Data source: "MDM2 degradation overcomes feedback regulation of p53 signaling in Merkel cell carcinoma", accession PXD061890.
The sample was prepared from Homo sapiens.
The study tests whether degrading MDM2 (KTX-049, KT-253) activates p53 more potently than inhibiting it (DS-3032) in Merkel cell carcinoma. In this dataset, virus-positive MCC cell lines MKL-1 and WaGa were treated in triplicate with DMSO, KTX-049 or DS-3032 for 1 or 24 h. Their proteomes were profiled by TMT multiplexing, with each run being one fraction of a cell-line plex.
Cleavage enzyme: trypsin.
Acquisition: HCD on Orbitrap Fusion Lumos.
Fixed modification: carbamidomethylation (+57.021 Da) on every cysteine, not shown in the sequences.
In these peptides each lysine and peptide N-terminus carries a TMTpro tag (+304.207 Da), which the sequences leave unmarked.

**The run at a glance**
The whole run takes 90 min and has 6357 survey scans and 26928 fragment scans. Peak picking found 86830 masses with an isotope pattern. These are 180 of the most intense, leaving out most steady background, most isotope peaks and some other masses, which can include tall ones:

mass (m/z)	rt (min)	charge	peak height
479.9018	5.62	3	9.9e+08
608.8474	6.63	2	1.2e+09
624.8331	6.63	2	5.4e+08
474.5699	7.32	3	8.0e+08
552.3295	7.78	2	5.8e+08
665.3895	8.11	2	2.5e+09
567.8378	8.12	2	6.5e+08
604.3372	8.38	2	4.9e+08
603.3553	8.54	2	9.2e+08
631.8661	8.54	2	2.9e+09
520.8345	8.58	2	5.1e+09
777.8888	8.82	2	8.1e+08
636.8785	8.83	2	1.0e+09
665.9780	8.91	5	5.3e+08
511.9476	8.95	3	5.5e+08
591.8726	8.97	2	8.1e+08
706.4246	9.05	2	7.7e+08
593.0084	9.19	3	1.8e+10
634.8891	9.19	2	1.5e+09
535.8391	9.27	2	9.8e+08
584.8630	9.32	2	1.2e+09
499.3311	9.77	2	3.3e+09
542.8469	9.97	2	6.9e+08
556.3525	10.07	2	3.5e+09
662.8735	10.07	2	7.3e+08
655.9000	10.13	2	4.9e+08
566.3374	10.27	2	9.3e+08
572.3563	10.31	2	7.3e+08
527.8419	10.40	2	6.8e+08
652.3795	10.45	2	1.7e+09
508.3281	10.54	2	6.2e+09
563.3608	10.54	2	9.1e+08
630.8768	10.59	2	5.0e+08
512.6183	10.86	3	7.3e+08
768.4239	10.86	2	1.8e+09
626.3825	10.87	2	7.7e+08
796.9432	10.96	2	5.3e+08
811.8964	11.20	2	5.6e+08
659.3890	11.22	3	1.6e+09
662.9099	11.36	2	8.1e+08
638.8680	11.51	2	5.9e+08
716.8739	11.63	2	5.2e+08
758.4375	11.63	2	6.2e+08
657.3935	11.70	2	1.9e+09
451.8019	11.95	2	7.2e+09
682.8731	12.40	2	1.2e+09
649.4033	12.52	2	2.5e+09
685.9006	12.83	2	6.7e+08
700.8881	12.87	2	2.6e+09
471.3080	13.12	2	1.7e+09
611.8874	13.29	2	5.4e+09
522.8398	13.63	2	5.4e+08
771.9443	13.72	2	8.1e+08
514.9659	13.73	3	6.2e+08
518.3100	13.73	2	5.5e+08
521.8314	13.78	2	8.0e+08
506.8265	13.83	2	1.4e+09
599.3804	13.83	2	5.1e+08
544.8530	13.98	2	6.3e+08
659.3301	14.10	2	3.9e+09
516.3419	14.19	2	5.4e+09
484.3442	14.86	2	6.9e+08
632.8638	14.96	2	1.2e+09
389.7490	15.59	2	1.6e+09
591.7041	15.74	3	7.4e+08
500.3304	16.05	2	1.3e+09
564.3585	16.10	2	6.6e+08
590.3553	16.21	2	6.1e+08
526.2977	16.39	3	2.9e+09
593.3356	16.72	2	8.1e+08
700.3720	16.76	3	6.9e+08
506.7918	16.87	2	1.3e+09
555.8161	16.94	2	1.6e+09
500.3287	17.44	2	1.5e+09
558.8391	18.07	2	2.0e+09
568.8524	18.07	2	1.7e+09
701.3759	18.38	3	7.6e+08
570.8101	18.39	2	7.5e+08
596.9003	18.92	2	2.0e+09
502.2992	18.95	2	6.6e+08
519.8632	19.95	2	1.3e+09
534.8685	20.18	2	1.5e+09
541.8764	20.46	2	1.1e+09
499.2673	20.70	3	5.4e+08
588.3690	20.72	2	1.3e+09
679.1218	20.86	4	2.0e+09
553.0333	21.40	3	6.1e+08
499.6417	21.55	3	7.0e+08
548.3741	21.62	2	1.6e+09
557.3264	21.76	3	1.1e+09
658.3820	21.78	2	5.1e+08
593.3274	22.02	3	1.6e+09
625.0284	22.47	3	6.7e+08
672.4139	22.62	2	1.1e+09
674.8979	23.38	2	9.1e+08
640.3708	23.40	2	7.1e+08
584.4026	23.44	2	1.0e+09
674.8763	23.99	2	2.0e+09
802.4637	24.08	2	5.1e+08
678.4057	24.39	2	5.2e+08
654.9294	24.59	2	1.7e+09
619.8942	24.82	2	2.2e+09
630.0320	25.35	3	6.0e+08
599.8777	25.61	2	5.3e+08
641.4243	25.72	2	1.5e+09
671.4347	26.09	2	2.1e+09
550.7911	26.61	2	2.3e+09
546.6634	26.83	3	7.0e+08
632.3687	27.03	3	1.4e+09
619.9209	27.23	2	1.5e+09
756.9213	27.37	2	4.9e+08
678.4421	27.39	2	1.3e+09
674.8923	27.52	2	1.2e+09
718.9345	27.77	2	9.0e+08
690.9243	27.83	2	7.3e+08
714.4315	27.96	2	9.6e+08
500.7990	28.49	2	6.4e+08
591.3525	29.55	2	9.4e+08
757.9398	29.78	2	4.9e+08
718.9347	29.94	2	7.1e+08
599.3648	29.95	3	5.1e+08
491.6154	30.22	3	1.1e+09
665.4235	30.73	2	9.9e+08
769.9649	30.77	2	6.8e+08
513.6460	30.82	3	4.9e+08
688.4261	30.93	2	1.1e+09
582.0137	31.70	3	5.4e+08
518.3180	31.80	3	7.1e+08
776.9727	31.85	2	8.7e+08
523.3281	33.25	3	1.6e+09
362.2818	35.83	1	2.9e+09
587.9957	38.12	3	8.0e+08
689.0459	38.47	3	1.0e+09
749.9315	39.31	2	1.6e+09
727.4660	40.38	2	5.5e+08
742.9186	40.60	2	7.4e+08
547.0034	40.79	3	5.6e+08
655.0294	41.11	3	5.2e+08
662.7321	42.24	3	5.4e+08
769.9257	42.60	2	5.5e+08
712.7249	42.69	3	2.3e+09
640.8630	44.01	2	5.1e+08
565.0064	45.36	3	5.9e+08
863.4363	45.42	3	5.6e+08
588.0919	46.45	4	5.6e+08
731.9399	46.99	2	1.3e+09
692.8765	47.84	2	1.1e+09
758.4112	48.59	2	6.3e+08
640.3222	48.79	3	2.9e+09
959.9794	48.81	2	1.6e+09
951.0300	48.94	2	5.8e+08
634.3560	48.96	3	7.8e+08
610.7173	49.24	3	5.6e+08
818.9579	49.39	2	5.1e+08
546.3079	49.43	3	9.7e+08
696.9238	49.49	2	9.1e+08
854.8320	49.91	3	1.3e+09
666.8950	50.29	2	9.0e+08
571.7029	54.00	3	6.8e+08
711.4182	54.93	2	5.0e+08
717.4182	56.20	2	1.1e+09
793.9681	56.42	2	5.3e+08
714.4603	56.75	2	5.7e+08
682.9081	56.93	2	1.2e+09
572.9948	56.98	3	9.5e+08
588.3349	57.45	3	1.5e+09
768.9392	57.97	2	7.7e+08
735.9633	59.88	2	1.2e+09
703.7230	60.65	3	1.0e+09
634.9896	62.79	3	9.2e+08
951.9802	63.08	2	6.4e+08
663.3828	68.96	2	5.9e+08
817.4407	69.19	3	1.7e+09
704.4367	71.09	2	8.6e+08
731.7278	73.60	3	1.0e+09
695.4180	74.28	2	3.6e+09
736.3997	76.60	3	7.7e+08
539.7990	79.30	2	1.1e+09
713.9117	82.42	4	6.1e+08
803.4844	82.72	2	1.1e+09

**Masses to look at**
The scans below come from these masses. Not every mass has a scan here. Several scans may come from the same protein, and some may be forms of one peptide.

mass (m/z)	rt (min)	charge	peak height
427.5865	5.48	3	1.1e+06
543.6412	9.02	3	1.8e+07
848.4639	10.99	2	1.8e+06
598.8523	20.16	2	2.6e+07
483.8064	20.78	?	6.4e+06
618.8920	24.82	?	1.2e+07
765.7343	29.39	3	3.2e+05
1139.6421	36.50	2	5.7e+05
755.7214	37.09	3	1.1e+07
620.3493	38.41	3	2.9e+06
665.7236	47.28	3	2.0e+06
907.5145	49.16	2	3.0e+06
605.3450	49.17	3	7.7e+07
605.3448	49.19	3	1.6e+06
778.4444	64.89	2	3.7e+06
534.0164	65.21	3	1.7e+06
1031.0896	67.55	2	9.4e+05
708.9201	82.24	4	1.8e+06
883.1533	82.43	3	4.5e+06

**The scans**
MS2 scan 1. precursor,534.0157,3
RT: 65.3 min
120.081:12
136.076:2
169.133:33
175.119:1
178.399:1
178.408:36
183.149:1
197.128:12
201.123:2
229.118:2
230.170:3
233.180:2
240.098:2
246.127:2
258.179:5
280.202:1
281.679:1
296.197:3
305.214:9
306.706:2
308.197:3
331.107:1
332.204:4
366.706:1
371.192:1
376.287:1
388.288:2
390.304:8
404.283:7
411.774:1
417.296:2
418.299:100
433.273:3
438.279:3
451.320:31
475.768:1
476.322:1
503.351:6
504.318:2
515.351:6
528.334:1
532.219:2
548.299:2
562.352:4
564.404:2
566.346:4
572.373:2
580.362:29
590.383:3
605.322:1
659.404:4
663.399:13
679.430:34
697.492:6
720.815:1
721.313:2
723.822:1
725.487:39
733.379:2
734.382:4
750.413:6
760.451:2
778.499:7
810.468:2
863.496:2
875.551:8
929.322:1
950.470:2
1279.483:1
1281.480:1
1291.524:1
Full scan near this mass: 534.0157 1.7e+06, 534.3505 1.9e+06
Assigned peaks: 451.320 [y1 +K]; 580.362 [y2 +E]; 679.430 [y3 +V]; 778.499 [y4 +V]; 875.551 [y5 +P]; 438.279 [y5 2+]; 418.299 [b1 +L]; 515.351 [b2 +P]; 725.487 [b4 +PL]; 562.352 [y2-H2O]; 281.679 [y2-H2O 2+]; 390.304 [a1]; 697.492 [a4]; 528.334 [precursor-NH3 3+]; 169.133 [int. PV-CO]; 197.128 [int. PV]; 201.123 [int. VE-CO]; 229.118 [int. VE]; 296.197 [int. PVV]; 308.197 [int. PPL]; 504.318 [int. PPLPV]; 305.214 [whole tag]
Putative peptide: LPPLPVVEK - 0.99
From: Double-stranded RNA-binding protein Staufen homolog 2 (STAU2, Q9NUL3)

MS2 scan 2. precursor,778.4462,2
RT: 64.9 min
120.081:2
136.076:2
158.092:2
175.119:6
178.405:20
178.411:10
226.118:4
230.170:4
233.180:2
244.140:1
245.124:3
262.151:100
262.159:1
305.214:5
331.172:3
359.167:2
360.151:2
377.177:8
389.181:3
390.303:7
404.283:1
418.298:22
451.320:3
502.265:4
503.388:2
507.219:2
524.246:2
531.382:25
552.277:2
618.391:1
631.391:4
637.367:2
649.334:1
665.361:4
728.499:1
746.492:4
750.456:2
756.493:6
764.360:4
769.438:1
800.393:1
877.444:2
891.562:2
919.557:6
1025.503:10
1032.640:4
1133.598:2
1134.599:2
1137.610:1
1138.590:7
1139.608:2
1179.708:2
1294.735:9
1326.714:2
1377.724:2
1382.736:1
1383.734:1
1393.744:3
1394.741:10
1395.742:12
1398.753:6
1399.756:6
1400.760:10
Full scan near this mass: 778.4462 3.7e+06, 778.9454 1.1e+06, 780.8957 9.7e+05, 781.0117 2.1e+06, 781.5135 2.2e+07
Assigned peaks: 175.119 [y1 +R]; 262.151 [y2 +S]; 377.177 [y3 +N(deam)]; 524.246 [y4 +F]; 800.393 [y6 +YI]; 1025.503 [y8 +PQ]; 1138.590 [y9 +L]; 418.298 [b1 +I]; 531.382 [b2 +L]; 756.493 [b4 +PQ]; 919.557 [b5 +Y]; 1032.640 [b6 +I]; 1179.708 [b7 +F]; 1294.735 [b8 +N(deam)]; 158.092 [y1-NH3]; 244.140 [y2-H2O]; 245.124 [y2-NH3]; 359.167 [y3-H2O]; 360.151 [y3-NH3]; 507.219 [y4-NH3]; 390.303 [a1]; 503.388 [a2]; 728.499 [a4]; 891.562 [a5]; 769.438 [precursor-H2O 2+]; 226.118 [int. PQ]; 389.181 [int. PQY]; 502.265 [int. LPQY]; 552.277 [int. QYIF]; 649.334 [int. PQYIF]; 764.360 [int. PQYIFN(deam)]; 120.081 [Imm-F]; 136.076 [Imm-Y]; 305.214 [whole tag]
Putative peptide: ILPQYIFN(deam)SR - 0.99
From: Eukaryotic translation initiation factor 5B (EIF5B, O60841)

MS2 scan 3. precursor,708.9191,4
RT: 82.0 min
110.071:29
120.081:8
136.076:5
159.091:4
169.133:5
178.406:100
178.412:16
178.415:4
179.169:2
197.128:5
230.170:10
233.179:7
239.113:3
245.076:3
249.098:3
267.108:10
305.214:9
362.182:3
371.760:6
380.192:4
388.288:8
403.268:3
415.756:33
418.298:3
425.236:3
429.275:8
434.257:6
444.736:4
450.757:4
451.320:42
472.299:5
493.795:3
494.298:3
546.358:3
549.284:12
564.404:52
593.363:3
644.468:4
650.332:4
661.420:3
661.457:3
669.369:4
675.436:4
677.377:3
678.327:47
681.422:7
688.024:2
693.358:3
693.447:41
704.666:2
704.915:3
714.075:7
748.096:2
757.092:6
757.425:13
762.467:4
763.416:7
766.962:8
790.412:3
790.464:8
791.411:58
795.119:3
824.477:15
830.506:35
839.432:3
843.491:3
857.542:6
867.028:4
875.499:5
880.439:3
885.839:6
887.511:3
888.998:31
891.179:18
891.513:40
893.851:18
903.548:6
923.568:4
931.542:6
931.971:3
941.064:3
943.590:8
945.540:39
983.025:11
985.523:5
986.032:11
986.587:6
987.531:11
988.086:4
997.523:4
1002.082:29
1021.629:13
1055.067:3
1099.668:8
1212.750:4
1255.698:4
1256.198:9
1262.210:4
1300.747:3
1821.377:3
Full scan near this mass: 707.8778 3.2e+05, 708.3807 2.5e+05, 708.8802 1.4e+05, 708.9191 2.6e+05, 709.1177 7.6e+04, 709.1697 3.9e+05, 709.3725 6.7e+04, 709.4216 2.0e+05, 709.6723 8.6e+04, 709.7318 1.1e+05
Assigned peaks: 451.320 [y1 +K]; 564.404 [y2 +L]; 693.447 [y3 +E]; 830.506 [y4 +H]; 415.756 [y4 2+]; 943.590 [y5 +I]; 472.299 [y5 2+]; 593.363 [y7 2+ +EL]; 1300.747 [y8 +D]; 867.028 [y9 2+ +K]; 923.568 [y10 2+ +L]; 1021.629 [y12 2+ +PV]; 681.422 [y12 3+]; 434.257 [b1 +E]; 549.284 [b2 +D]; 678.327 [b3 +E]; 791.411 [b4 +I]; 987.531 [b6 +PV]; 766.962 [b8 2+ +LK]; 824.477 [b9 2+ +D]; 888.998 [b10 2+ +E]; 945.540 [b11 2+ +L]; 1002.082 [b12 2+ +I]; 714.075 [b13 3+ +H]; 757.092 [b14 3+ +E]; 675.436 [y3-H2O]; 650.332 [a3]; 763.416 [a4]; 704.666 [precursor-NH3 4+]; 169.133 [int. PV-CO]; 197.128 [int. PV]; 239.113 [int. HE-CO]; 245.076 [int. DE]; 249.098 [int. HE-H2O]; 267.108 [int. HE]; 362.182 [int. IHE-H2O]; 380.192 [int. IHE]; 661.420 [int. LKD]; 677.377 [int. KDE]; 790.464 [int. LKDE]; 857.542 [int. PVLKD]; 986.587 [int. PVLKDE]; 110.071 [Imm-H]; 305.214 [whole tag]; 704.915 [precursor-NH3 4+ isotope]; 757.425 [b14 3+ isotope]
Putative peptide: EDEIPVLKDELIHELK - 0.99
From: Eukaryotic translation initiation factor 5B (EIF5B, O60841)

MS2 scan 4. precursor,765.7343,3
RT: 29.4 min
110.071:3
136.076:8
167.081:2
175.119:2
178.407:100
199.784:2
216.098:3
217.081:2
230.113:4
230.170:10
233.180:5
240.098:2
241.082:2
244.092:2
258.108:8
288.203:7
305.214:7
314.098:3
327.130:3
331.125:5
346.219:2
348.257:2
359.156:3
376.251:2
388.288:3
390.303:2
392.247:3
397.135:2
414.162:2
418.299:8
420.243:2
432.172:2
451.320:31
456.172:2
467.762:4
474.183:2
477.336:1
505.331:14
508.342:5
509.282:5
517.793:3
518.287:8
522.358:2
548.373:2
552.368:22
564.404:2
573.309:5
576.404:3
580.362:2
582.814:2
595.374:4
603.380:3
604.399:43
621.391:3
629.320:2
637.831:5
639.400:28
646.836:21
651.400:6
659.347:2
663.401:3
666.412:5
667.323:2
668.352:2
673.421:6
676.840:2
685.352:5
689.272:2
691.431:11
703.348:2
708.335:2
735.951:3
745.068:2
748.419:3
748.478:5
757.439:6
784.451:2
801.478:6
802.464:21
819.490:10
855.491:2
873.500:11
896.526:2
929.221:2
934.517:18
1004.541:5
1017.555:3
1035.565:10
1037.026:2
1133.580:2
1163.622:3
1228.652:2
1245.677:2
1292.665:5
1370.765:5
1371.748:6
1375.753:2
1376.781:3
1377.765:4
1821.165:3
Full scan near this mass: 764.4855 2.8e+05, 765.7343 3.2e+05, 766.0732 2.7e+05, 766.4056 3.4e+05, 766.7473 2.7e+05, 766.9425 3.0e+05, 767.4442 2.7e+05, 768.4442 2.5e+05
Assigned peaks: none made
Putative peptide: not identified

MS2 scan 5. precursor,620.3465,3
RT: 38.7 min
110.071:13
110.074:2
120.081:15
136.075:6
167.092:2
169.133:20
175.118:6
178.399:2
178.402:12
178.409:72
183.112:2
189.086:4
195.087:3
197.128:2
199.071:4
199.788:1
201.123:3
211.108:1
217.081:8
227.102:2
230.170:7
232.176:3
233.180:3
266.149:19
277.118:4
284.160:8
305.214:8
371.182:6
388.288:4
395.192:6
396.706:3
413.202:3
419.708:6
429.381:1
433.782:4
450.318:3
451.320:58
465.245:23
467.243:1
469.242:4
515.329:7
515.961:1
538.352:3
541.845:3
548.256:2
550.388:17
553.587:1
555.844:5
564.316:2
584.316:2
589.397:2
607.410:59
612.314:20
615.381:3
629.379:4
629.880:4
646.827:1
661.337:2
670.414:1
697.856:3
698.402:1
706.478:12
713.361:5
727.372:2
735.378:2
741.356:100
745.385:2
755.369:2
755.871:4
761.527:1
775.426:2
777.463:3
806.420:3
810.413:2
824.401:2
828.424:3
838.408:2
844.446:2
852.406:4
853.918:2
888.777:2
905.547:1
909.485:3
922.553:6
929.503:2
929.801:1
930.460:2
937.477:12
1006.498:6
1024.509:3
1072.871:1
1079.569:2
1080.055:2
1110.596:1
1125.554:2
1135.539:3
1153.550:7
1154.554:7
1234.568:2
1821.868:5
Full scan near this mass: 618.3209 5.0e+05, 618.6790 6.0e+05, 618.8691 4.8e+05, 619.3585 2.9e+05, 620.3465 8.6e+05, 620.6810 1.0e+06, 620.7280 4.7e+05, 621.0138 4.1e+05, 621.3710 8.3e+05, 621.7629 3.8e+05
Assigned peaks: 451.320 [y1 +K]; 550.388 [y2 +V]; 607.410 [y3 +G]; 706.478 [y4 +V]; 922.553 [y6 +SE]; 465.245 [b1 +C]; 612.314 [b2 +F]; 741.356 [b3 +E]; 838.408 [b4 +P]; 937.477 [b5 +V]; 1024.509 [b6 +S]; 1153.550 [b7 +E]; 589.397 [y3-H2O]; 1006.498 [b6-H2O]; 1135.539 [b7-H2O]; 584.316 [a2]; 713.361 [a3]; 810.413 [a4]; 909.485 [a5]; 1125.554 [a7]; 169.133 [int. PV-CO]; 189.086 [int. SE-CO]; 197.128 [int. PV]; 199.071 [int. SE-H2O]; 217.081 [int. SE]; 227.102 [int. EP]; 266.149 [int. PVS-H2O]; 277.118 [int. FE]; 284.160 [int. PVS]; 413.202 [int. EPVS]; 120.081 [Imm-F]; 305.214 [whole tag]; 1154.554 [b7 isotope]
Putative peptide: CFEPVSEVGVK - 0.99
From: TRPM8 channel-associated factor 1 (TCAF1, Q9Y4C2)

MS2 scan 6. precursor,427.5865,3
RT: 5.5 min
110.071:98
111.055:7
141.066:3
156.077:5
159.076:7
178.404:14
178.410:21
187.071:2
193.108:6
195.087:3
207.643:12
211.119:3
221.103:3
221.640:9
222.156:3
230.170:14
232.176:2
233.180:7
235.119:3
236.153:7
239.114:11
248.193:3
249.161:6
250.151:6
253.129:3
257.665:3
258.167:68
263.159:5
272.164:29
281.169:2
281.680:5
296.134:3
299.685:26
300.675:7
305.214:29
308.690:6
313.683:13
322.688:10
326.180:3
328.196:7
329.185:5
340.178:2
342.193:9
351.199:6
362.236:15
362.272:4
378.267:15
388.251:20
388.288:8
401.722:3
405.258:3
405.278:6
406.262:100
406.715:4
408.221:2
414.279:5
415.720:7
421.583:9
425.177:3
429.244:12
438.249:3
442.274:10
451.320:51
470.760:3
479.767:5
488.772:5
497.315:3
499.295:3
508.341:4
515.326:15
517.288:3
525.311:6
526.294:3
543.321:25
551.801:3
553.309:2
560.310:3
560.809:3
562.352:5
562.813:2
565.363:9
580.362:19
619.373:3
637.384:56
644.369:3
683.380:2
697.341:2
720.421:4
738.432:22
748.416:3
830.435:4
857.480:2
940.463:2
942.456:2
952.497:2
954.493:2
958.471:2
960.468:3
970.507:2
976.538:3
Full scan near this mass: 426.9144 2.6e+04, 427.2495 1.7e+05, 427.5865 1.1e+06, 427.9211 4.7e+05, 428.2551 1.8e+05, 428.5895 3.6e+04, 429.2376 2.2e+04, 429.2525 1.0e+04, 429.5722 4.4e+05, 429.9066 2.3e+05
Assigned peaks: 451.320 [y1 +K]; 580.362 [y2 +E]; 637.384 [y3 +G]; 362.236 [b1 +G]; 644.369 [b5]; 830.435 [b7 +GE]; 562.352 [y2-H2O]; 281.680 [y2-H2O 2+]; 619.373 [y3-H2O]; 683.380 [b6-H2O]; 421.583 [precursor-H2O 3+]; 305.214 [whole tag]
Putative peptide: GPAGGGEK - 0.55; else none of these - 0.45
From: Nucleolar MIF4G domain-containing protein 1 (NOM1, Q5C9Z4), if the peptide is right

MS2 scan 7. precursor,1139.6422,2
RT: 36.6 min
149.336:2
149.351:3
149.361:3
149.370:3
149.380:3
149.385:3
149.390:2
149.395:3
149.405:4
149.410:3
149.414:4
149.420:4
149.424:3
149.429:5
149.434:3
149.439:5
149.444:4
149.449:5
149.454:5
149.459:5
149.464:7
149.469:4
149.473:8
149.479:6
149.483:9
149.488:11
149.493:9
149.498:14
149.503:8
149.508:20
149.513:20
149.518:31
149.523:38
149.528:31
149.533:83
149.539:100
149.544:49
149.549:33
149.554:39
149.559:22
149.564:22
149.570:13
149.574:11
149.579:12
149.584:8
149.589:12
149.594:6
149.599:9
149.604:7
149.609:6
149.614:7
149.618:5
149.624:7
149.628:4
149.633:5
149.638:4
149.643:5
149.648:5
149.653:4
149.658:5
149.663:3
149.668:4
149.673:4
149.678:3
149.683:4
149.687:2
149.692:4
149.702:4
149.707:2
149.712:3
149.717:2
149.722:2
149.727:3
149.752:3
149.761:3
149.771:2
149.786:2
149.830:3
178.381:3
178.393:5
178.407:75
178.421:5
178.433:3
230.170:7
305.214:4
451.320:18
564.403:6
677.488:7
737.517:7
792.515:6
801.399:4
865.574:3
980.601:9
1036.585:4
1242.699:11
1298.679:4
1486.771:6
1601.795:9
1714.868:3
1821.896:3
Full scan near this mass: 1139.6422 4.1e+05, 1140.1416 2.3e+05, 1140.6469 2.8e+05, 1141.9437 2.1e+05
Assigned peaks: 451.320 [y1 +K]; 564.403 [y2 +L]; 677.488 [y3 +I]; 792.515 [y4 +D]; 1036.585 [y6 +ED]; 1298.679 [y8 +FD]; 737.517 [b1 +K]; 865.574 [b2 +Q]; 980.601 [b3 +D]; 1242.699 [b5 +FD]; 1486.771 [b7 +ED]; 1601.795 [b8 +D]; 801.399 [b8 2+]; 1714.868 [b9 +I]; 305.214 [whole tag]
Putative peptide: KQDFDEDDILK - 0.90
From: Eukaryotic translation initiation factor 5B (EIF5B, O60841)

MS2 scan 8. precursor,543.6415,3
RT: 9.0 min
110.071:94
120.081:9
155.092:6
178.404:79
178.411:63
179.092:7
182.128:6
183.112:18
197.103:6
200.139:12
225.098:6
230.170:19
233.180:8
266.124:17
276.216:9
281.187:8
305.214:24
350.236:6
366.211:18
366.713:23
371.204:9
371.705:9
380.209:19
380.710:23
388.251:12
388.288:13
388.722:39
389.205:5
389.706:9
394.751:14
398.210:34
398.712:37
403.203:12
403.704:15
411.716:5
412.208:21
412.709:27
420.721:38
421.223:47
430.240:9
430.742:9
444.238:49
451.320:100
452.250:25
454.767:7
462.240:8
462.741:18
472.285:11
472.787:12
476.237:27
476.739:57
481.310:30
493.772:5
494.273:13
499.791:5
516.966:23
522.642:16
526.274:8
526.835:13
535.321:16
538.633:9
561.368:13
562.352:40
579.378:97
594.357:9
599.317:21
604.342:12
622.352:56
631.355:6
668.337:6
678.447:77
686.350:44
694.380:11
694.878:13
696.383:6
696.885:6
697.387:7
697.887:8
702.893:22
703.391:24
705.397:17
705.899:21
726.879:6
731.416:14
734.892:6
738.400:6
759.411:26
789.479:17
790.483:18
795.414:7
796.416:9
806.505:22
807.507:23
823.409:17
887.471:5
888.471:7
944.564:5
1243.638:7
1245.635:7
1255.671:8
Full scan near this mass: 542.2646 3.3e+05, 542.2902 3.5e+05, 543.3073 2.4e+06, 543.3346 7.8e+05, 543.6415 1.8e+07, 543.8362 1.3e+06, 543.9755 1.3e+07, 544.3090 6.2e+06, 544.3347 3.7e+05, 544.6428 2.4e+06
Assigned peaks: 451.320 [y1 +K]; 579.378 [y2 +Q]; 678.447 [y3 +V]; 806.505 [y4 +Q]; 472.285 [y5 2+ +H]; 452.250 [b1 +M(ox)]; 599.317 [b2 +F]; 686.350 [b3 +S]; 823.409 [b4 +H]; 412.208 [b4 2+]; 476.237 [b5 2+ +Q]; 561.368 [y2-H2O]; 562.352 [y2-NH3]; 789.479 [y4-NH3]; 535.321 [b2-CH4SO]; 622.352 [b3-CH4SO]; 668.337 [b3-H2O]; 759.411 [b4-CH4SO]; 403.203 [b4-H2O 2+]; 887.471 [b5-CH4SO]; 795.414 [a4]; 110.071 [Imm-H]; 120.081 [Imm-F]; 305.214 [whole tag]; 472.787 [y5 2+ isotope]; 807.507 [y4 isotope]
Putative peptide: M(ox)FSHQVQK - 0.99
From: TRPM8 channel-associated factor 1 (TCAF1, Q9Y4C2)

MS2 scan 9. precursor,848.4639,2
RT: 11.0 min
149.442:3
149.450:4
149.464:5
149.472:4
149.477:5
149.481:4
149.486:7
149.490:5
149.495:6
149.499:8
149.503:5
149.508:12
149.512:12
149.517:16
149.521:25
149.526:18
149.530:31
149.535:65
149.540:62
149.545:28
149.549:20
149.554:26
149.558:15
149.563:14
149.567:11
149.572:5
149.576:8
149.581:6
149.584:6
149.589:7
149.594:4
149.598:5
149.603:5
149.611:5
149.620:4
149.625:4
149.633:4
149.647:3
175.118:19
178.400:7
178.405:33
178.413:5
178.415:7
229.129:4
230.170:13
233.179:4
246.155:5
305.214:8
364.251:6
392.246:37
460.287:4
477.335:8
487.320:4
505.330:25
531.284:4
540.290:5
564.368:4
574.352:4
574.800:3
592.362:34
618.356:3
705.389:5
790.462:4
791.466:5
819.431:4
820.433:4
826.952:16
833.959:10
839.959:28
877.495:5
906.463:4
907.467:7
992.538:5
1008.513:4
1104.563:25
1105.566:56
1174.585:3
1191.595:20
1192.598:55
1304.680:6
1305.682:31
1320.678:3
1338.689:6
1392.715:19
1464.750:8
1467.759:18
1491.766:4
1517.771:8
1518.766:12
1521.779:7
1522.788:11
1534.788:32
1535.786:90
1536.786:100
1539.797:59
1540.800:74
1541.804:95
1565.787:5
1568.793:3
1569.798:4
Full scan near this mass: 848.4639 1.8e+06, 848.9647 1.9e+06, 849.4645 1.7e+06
Assigned peaks: 175.118 [y1 +R]; 246.155 [y2 +A]; 460.287 [y4 +TI]; 618.356 [y6 +SA]; 705.389 [y7 +S]; 819.431 [y8 +N]; 906.463 [y9 +S]; 1104.563 [y11 +PT]; 1191.595 [y12 +S]; 1304.680 [y13 +I]; 392.246 [b1 +S]; 505.330 [b2 +I]; 592.362 [b3 +S]; 790.462 [b5 +PT]; 877.495 [b6 +S]; 229.129 [y2-NH3]; 487.320 [b2-H2O]; 574.352 [b3-H2O]; 364.251 [a1]; 477.335 [a2]; 564.368 [a3]; 305.214 [whole tag]
Putative peptide: SISPTSNSSATIAR - 0.99
From: Double-stranded RNA-binding protein Staufen homolog 2 (STAU2, Q9NUL3)

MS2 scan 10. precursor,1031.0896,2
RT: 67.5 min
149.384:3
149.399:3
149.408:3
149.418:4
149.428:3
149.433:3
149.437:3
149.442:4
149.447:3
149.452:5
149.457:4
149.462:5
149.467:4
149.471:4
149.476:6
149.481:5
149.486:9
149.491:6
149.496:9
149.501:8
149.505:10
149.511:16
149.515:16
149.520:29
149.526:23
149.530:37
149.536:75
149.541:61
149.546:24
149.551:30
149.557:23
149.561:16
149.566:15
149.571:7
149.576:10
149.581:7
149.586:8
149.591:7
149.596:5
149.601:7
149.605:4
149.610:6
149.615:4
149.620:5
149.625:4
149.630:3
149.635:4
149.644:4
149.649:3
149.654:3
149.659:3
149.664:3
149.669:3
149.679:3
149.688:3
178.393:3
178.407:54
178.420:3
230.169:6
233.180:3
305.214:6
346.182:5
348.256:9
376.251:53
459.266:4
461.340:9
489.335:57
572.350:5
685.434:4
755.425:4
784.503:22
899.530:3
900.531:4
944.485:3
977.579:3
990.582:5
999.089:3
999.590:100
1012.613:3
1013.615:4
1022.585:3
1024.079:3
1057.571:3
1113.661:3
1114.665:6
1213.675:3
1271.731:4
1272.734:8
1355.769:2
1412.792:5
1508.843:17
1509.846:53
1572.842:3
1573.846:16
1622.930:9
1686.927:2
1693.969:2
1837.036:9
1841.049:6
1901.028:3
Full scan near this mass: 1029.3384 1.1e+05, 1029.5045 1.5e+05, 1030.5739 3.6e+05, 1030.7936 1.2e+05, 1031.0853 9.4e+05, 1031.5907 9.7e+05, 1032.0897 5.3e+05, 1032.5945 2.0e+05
Assigned peaks: 346.182 [y3 +NGR]; 459.266 [y4 +I]; 572.350 [y5 +L]; 685.434 [y6 +I]; 784.503 [y7 +V]; 899.530 [y8 +D]; 1012.613 [y9 +I]; 1113.661 [y10 +T]; 1271.731 [y12 +GT]; 1572.842 [y15 +PGM(ox)]; 376.251 [b1 +A]; 489.335 [b2 +L]; 1508.843 [y15-CH4SO]; 1213.675 [b10-CH4SO]; 348.256 [a1]; 461.340 [a2]; 999.089 [precursor-CH4SO 2+]; 305.214 [whole tag]
Putative peptide: ALPGM(ox)GTTIDVILINGR - 0.99
From: Eukaryotic translation initiation factor 5B (EIF5B, O60841)

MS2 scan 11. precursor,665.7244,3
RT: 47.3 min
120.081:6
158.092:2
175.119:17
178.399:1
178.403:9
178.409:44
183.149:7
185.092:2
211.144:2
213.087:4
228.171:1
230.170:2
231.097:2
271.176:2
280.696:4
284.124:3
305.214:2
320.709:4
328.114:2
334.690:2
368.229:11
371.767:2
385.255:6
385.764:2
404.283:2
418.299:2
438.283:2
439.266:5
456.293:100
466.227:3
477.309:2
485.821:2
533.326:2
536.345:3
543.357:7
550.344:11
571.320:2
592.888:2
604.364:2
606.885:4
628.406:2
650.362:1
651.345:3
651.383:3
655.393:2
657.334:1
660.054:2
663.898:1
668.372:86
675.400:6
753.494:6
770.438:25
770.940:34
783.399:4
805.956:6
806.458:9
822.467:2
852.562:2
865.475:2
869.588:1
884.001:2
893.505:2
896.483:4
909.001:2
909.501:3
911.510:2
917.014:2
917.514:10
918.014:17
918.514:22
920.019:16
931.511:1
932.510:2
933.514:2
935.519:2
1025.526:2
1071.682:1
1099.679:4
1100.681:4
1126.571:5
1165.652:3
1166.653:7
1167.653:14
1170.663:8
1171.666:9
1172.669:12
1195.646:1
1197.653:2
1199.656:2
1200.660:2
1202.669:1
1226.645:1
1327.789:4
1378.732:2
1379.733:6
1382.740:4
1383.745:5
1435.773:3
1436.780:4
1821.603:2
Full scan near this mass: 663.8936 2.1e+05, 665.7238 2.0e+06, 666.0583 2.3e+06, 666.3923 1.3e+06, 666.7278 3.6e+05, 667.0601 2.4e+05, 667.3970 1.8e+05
Assigned peaks: 175.119 [y1 +R]; 385.255 [y3 +PI]; 456.293 [y4 +A]; 571.320 [y5 +D]; 668.372 [y6 +P]; 334.690 [y6 2+]; 783.399 [y7 +D]; 896.483 [y8 +L]; 1025.526 [y9 +E]; 1126.571 [y10 +T]; 1435.773 [y13 +PLV]; 404.283 [b1 +V]; 280.696 [b2 2+ +R]; 385.764 [b4 2+ +PL]; 869.588 [b5 +V]; 485.821 [b6 2+ +T]; 1099.679 [b7 +E]; 550.344 [b7 2+]; 606.885 [b8 2+ +L]; 1327.789 [b9 +D]; 770.438 [b11 2+ +PD]; 805.956 [b12 2+ +A]; 158.092 [y1-NH3]; 271.176 [y2-NH3]; 368.229 [y3-NH3]; 438.283 [y4-H2O]; 439.266 [y4-NH3]; 650.362 [y6-H2O]; 651.345 [y6-NH3]; 543.357 [b2-NH3]; 320.709 [b3-NH3 2+]; 753.494 [b4-NH3]; 852.562 [b5-NH3]; 477.309 [b6-NH3 2+]; 655.393 [b9-H2O 2+]; 1071.682 [a7]; 660.054 [precursor-NH3 3+]; 183.149 [int. PL-CO]; 185.092 [int. DP-CO]; 211.144 [int. PL]; 213.087 [int. DP]; 231.097 [int. TE]; 284.124 [int. PDA]; 328.114 [int. DPD]; 305.214 [whole tag]; 770.940 [b11 2+ isotope]; 806.458 [b12 2+ isotope]; 1100.681 [b7 isotope]; 1436.780 [y13 isotope]
Putative peptide: VRPLVTELDPDAPIR - 0.99
From: Nuclear pore complex protein Nup107 (NUP107, P57740)

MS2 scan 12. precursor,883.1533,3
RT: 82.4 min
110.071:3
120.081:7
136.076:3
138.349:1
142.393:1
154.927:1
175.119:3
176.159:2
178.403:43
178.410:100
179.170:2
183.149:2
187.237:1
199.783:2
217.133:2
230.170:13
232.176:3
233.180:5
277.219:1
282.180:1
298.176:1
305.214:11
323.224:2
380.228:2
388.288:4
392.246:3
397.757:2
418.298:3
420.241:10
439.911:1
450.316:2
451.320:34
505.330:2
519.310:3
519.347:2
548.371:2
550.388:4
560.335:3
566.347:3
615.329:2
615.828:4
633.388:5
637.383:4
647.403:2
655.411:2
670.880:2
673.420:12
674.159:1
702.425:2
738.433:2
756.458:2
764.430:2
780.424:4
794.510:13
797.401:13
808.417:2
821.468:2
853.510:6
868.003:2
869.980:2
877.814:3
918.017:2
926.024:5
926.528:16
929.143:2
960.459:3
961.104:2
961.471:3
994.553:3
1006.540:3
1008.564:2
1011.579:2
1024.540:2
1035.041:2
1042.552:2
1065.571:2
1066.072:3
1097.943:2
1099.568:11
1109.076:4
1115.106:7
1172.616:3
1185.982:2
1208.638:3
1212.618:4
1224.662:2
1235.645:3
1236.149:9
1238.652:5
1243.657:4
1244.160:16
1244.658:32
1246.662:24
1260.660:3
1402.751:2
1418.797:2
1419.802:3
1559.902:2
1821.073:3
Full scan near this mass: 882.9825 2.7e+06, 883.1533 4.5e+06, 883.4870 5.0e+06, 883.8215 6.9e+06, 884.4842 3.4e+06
Assigned peaks: 451.320 [y1 +K]; 566.347 [y2 +D]; 637.383 [y3 +A]; 1024.540 [y6 +NLC]; 1418.797 [y10]; 420.241 [b1 +D]; 519.310 [b2 +V]; 797.401 [b4 +YD]; 960.459 [b5 +Y]; 615.329 [b7 2+ +LR]; 926.024 [b13 2+]; 1006.540 [y6-H2O]; 1212.618 [b7-NH3]; 392.246 [a1]; 136.076 [Imm-Y]; 305.214 [whole tag]; 1419.802 [y10 isotope]
Putative peptide: DVYDYLRPIALNLCADK - 0.99
From: Serine/threonine-protein phosphatase 4 regulatory subunit 1 (PPP4R1, Q8TF05)

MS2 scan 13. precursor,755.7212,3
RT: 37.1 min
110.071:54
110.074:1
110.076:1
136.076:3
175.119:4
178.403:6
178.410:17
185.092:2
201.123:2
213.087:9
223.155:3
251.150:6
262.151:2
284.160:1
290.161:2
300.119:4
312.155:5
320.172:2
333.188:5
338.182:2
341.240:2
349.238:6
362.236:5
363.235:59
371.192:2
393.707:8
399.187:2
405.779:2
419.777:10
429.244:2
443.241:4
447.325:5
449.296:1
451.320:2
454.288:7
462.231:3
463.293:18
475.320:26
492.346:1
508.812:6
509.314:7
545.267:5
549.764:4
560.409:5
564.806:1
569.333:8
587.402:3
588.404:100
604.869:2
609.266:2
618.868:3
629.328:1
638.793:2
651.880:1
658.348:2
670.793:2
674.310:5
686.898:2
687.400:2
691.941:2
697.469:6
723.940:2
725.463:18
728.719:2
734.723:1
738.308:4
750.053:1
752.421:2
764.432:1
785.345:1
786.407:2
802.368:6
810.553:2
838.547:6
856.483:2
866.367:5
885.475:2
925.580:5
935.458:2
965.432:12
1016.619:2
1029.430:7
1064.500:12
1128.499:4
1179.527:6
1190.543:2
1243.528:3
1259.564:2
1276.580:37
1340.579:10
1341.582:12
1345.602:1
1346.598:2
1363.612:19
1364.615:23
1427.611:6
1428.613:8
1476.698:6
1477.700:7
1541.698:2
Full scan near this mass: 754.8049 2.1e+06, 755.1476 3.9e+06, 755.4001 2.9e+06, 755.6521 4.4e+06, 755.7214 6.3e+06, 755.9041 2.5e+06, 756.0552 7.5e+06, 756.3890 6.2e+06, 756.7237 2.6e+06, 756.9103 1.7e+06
Assigned peaks: 175.119 [y1 +R]; 262.151 [y2 +S]; 333.188 [y3 +A]; 462.231 [y4 +E]; 609.266 [y5 +M(ox)]; 738.308 [y6 +E]; 866.367 [y7 +Q]; 1029.430 [y8 +Y]; 1128.499 [y9 +V]; 1243.528 [y10 +D]; 1340.579 [y11 +P]; 670.793 [y11 2+]; 1427.611 [y12 +S]; 362.236 [b1 +G]; 475.320 [b2 +I]; 588.404 [b3 +L]; 725.463 [b4 +H]; 363.235 [b4 2+]; 838.547 [b5 +L]; 419.777 [b5 2+]; 925.580 [b6 +S]; 463.293 [b6 2+]; 569.333 [b8 2+ +PD]; 618.868 [b9 2+ +V]; 764.432 [b11 2+ +YQ]; 545.267 [y5-CH4SO]; 674.310 [y6-CH4SO]; 802.368 [y7-CH4SO]; 965.432 [y8-CH4SO]; 1064.500 [y9-CH4SO]; 1179.527 [y10-CH4SO]; 1276.580 [y11-CH4SO]; 638.793 [y11-CH4SO 2+]; 1363.612 [y12-CH4SO]; 1476.698 [y13-CH4SO]; 454.288 [b6-H2O 2+]; 447.325 [a2]; 560.409 [a3]; 697.469 [a4]; 810.553 [a5]; 750.053 [precursor-NH3 3+]; 185.092 [int. SP]; 201.123 [int. LS]; 213.087 [int. PD]; 223.155 [int. LH-CO]; 251.150 [int. LH]; 300.119 [int. SPD]; 312.155 [int. PDV]; 320.172 [int. HLS-H2O]; 338.182 [int. HLS]; 399.187 [int. SPDV]; 110.071 [Imm-H]; 136.076 [Imm-Y]; 1341.582 [y11 isotope]; 1364.615 [y12-CH4SO isotope]; 1428.613 [y12 isotope]; 1477.700 [y13-CH4SO isotope]
Putative peptide: GILHLSPDVYQEM(ox)EASR - 0.99
From: Double-stranded RNA-binding protein Staufen homolog 2 (STAU2, Q9NUL3)

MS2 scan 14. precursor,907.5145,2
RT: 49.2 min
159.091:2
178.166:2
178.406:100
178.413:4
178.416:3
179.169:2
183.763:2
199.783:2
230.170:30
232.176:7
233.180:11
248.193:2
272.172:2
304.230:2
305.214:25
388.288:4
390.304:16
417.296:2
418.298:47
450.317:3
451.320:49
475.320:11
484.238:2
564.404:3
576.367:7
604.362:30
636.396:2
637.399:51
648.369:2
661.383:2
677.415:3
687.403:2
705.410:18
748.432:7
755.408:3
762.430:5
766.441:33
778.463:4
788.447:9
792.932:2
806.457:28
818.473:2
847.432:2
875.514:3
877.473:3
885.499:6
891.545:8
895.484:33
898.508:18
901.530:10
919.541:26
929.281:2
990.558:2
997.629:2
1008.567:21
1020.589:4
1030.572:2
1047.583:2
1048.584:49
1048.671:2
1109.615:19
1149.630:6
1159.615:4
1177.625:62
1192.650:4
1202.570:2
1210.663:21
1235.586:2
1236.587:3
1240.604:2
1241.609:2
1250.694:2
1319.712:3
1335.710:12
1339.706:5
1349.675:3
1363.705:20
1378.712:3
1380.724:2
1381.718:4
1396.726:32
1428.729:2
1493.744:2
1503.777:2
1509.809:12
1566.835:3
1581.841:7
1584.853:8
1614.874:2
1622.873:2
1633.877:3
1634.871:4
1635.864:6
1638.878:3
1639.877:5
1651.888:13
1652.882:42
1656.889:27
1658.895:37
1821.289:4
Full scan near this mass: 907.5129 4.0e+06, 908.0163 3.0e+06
Assigned peaks: 451.320 [y1 +K]; 637.399 [y2 +W]; 766.441 [y3 +E]; 895.484 [y4 +E]; 1008.567 [y5 +L]; 1109.615 [y6 +T]; 1210.663 [y7 +T]; 1339.706 [y8 +E]; 1396.726 [y9 +G]; 418.298 [b1 +L]; 475.320 [b2 +G]; 604.362 [b3 +E]; 705.410 [b4 +T]; 806.457 [b5 +T]; 919.541 [b6 +L]; 1048.584 [b7 +E]; 1177.625 [b8 +E]; 1363.705 [b9 +W]; 748.432 [y3-H2O]; 877.473 [y4-H2O]; 990.558 [y5-H2O]; 1192.650 [y7-H2O]; 1378.712 [y9-H2O]; 687.403 [b4-H2O]; 788.447 [b5-H2O]; 901.530 [b6-H2O]; 1030.572 [b7-H2O]; 1159.615 [b8-H2O]; 390.304 [a1]; 576.367 [a3]; 677.415 [a4]; 778.463 [a5]; 891.545 [a6]; 1020.589 [a7]; 1149.630 [a8]; 1335.710 [a9]; 898.508 [precursor-H2O 2+]; 159.091 [Imm-W]; 305.214 [whole tag]
Putative peptide: LGETTLEEWK - 0.99
From: TRPM8 channel-associated factor 1 (TCAF1, Q9Y4C2)

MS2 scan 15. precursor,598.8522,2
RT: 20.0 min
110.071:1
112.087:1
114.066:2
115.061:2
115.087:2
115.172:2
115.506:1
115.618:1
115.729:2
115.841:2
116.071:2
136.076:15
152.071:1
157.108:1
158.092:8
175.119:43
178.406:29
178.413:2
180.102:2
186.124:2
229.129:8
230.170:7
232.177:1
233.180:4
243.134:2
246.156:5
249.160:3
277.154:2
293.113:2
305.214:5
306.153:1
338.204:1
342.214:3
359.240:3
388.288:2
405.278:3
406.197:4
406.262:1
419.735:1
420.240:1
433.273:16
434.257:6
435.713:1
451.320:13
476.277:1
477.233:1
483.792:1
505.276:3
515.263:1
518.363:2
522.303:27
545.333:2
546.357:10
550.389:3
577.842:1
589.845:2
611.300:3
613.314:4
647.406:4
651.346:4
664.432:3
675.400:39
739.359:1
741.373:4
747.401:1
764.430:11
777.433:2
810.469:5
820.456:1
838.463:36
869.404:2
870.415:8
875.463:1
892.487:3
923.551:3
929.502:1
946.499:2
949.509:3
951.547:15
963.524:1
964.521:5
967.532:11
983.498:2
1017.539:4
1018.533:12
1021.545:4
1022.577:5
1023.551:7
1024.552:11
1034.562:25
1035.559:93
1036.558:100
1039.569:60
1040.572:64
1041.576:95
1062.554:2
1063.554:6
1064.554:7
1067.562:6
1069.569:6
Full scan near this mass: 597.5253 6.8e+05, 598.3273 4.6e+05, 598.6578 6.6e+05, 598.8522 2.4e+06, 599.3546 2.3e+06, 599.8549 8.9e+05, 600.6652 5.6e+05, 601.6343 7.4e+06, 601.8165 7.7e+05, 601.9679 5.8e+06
Assigned peaks: 175.119 [y1 +R]; 246.156 [y2 +A]; 359.240 [y3 +L]; 522.303 [y4 +Y]; 651.346 [y5 +E]; 764.430 [y6 +L]; 433.273 [b1 +Q]; 546.357 [b2 +L]; 675.400 [b3 +E]; 838.463 [b4 +Y]; 951.547 [b5 +L]; 1022.577 [b6 +A]; 157.108 [y1-H2O]; 158.092 [y1-NH3]; 229.129 [y2-NH3]; 342.214 [y3-NH3]; 505.276 [y4-NH3]; 747.401 [y6-NH3]; 820.456 [b4-H2O]; 405.278 [a1]; 518.363 [a2]; 647.406 [a3]; 810.469 [a4]; 923.551 [a5]; 589.845 [precursor-H2O 2+]; 406.197 [int. LEY]; 477.233 [int. EYLA]; 112.087 [Imm-R-NH3]; 136.076 [Imm-Y]; 305.214 [whole tag]
Putative peptide: QLEYLAR - 0.99
From: Double-stranded RNA-binding protein Staufen homolog 2 (STAU2, Q9NUL3)

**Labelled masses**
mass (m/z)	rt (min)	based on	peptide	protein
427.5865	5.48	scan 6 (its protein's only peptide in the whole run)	GPAGGGEK (uncertain)	NOM1, if the peptide is right (rests on one peptide)
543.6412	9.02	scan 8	M(ox)FSHQVQK	TCAF1
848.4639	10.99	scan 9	SISPTSNSSATIAR	STAU2
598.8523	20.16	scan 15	QLEYLAR	STAU2
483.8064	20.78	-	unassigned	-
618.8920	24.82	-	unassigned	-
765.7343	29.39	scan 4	unassigned	-
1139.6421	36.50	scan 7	KQDFDEDDILK	EIF5B
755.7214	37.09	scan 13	GILHLSPDVYQEM(ox)EASR	STAU2
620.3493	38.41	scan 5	CFEPVSEVGVK	TCAF1
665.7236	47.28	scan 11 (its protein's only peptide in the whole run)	VRPLVTELDPDAPIR	NUP107 (rests on one peptide)
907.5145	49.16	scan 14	LGETTLEEWK	TCAF1
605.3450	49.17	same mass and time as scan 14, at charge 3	LGETTLEEWK	TCAF1
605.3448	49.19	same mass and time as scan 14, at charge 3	LGETTLEEWK	TCAF1
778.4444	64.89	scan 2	ILPQYIFN(deam)SR	EIF5B
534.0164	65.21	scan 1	LPPLPVVEK	STAU2
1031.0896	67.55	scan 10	ALPGM(ox)GTTIDVILINGR	EIF5B
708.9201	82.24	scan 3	EDEIPVLKDELIHELK	EIF5B
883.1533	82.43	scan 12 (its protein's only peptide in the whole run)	DVYDYLRPIALNLCADK	PPP4R1 (rests on one peptide)

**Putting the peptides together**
- Scans 1, 9, 13 and 15: 4 peptides of Double-stranded RNA-binding protein Staufen homolog 2 (STAU2, Q9NUL3). These scans cover residues 275-283, 411-427, 453-466 and 499-505 of its 570 residues.
- Scans 2, 3, 7 and 10: 4 peptides of Eukaryotic translation initiation factor 5B (EIF5B, O60841). These scans cover residues 50-60, 865-881, 953-968 and 1096-1105 of its 1220 residues.
- Scans 5, 8 and 14: 3 peptides of TRPM8 channel-associated factor 1 (TCAF1, Q9Y4C2). These scans cover residues 335-345, 642-651 and 872-879 of its 921 residues.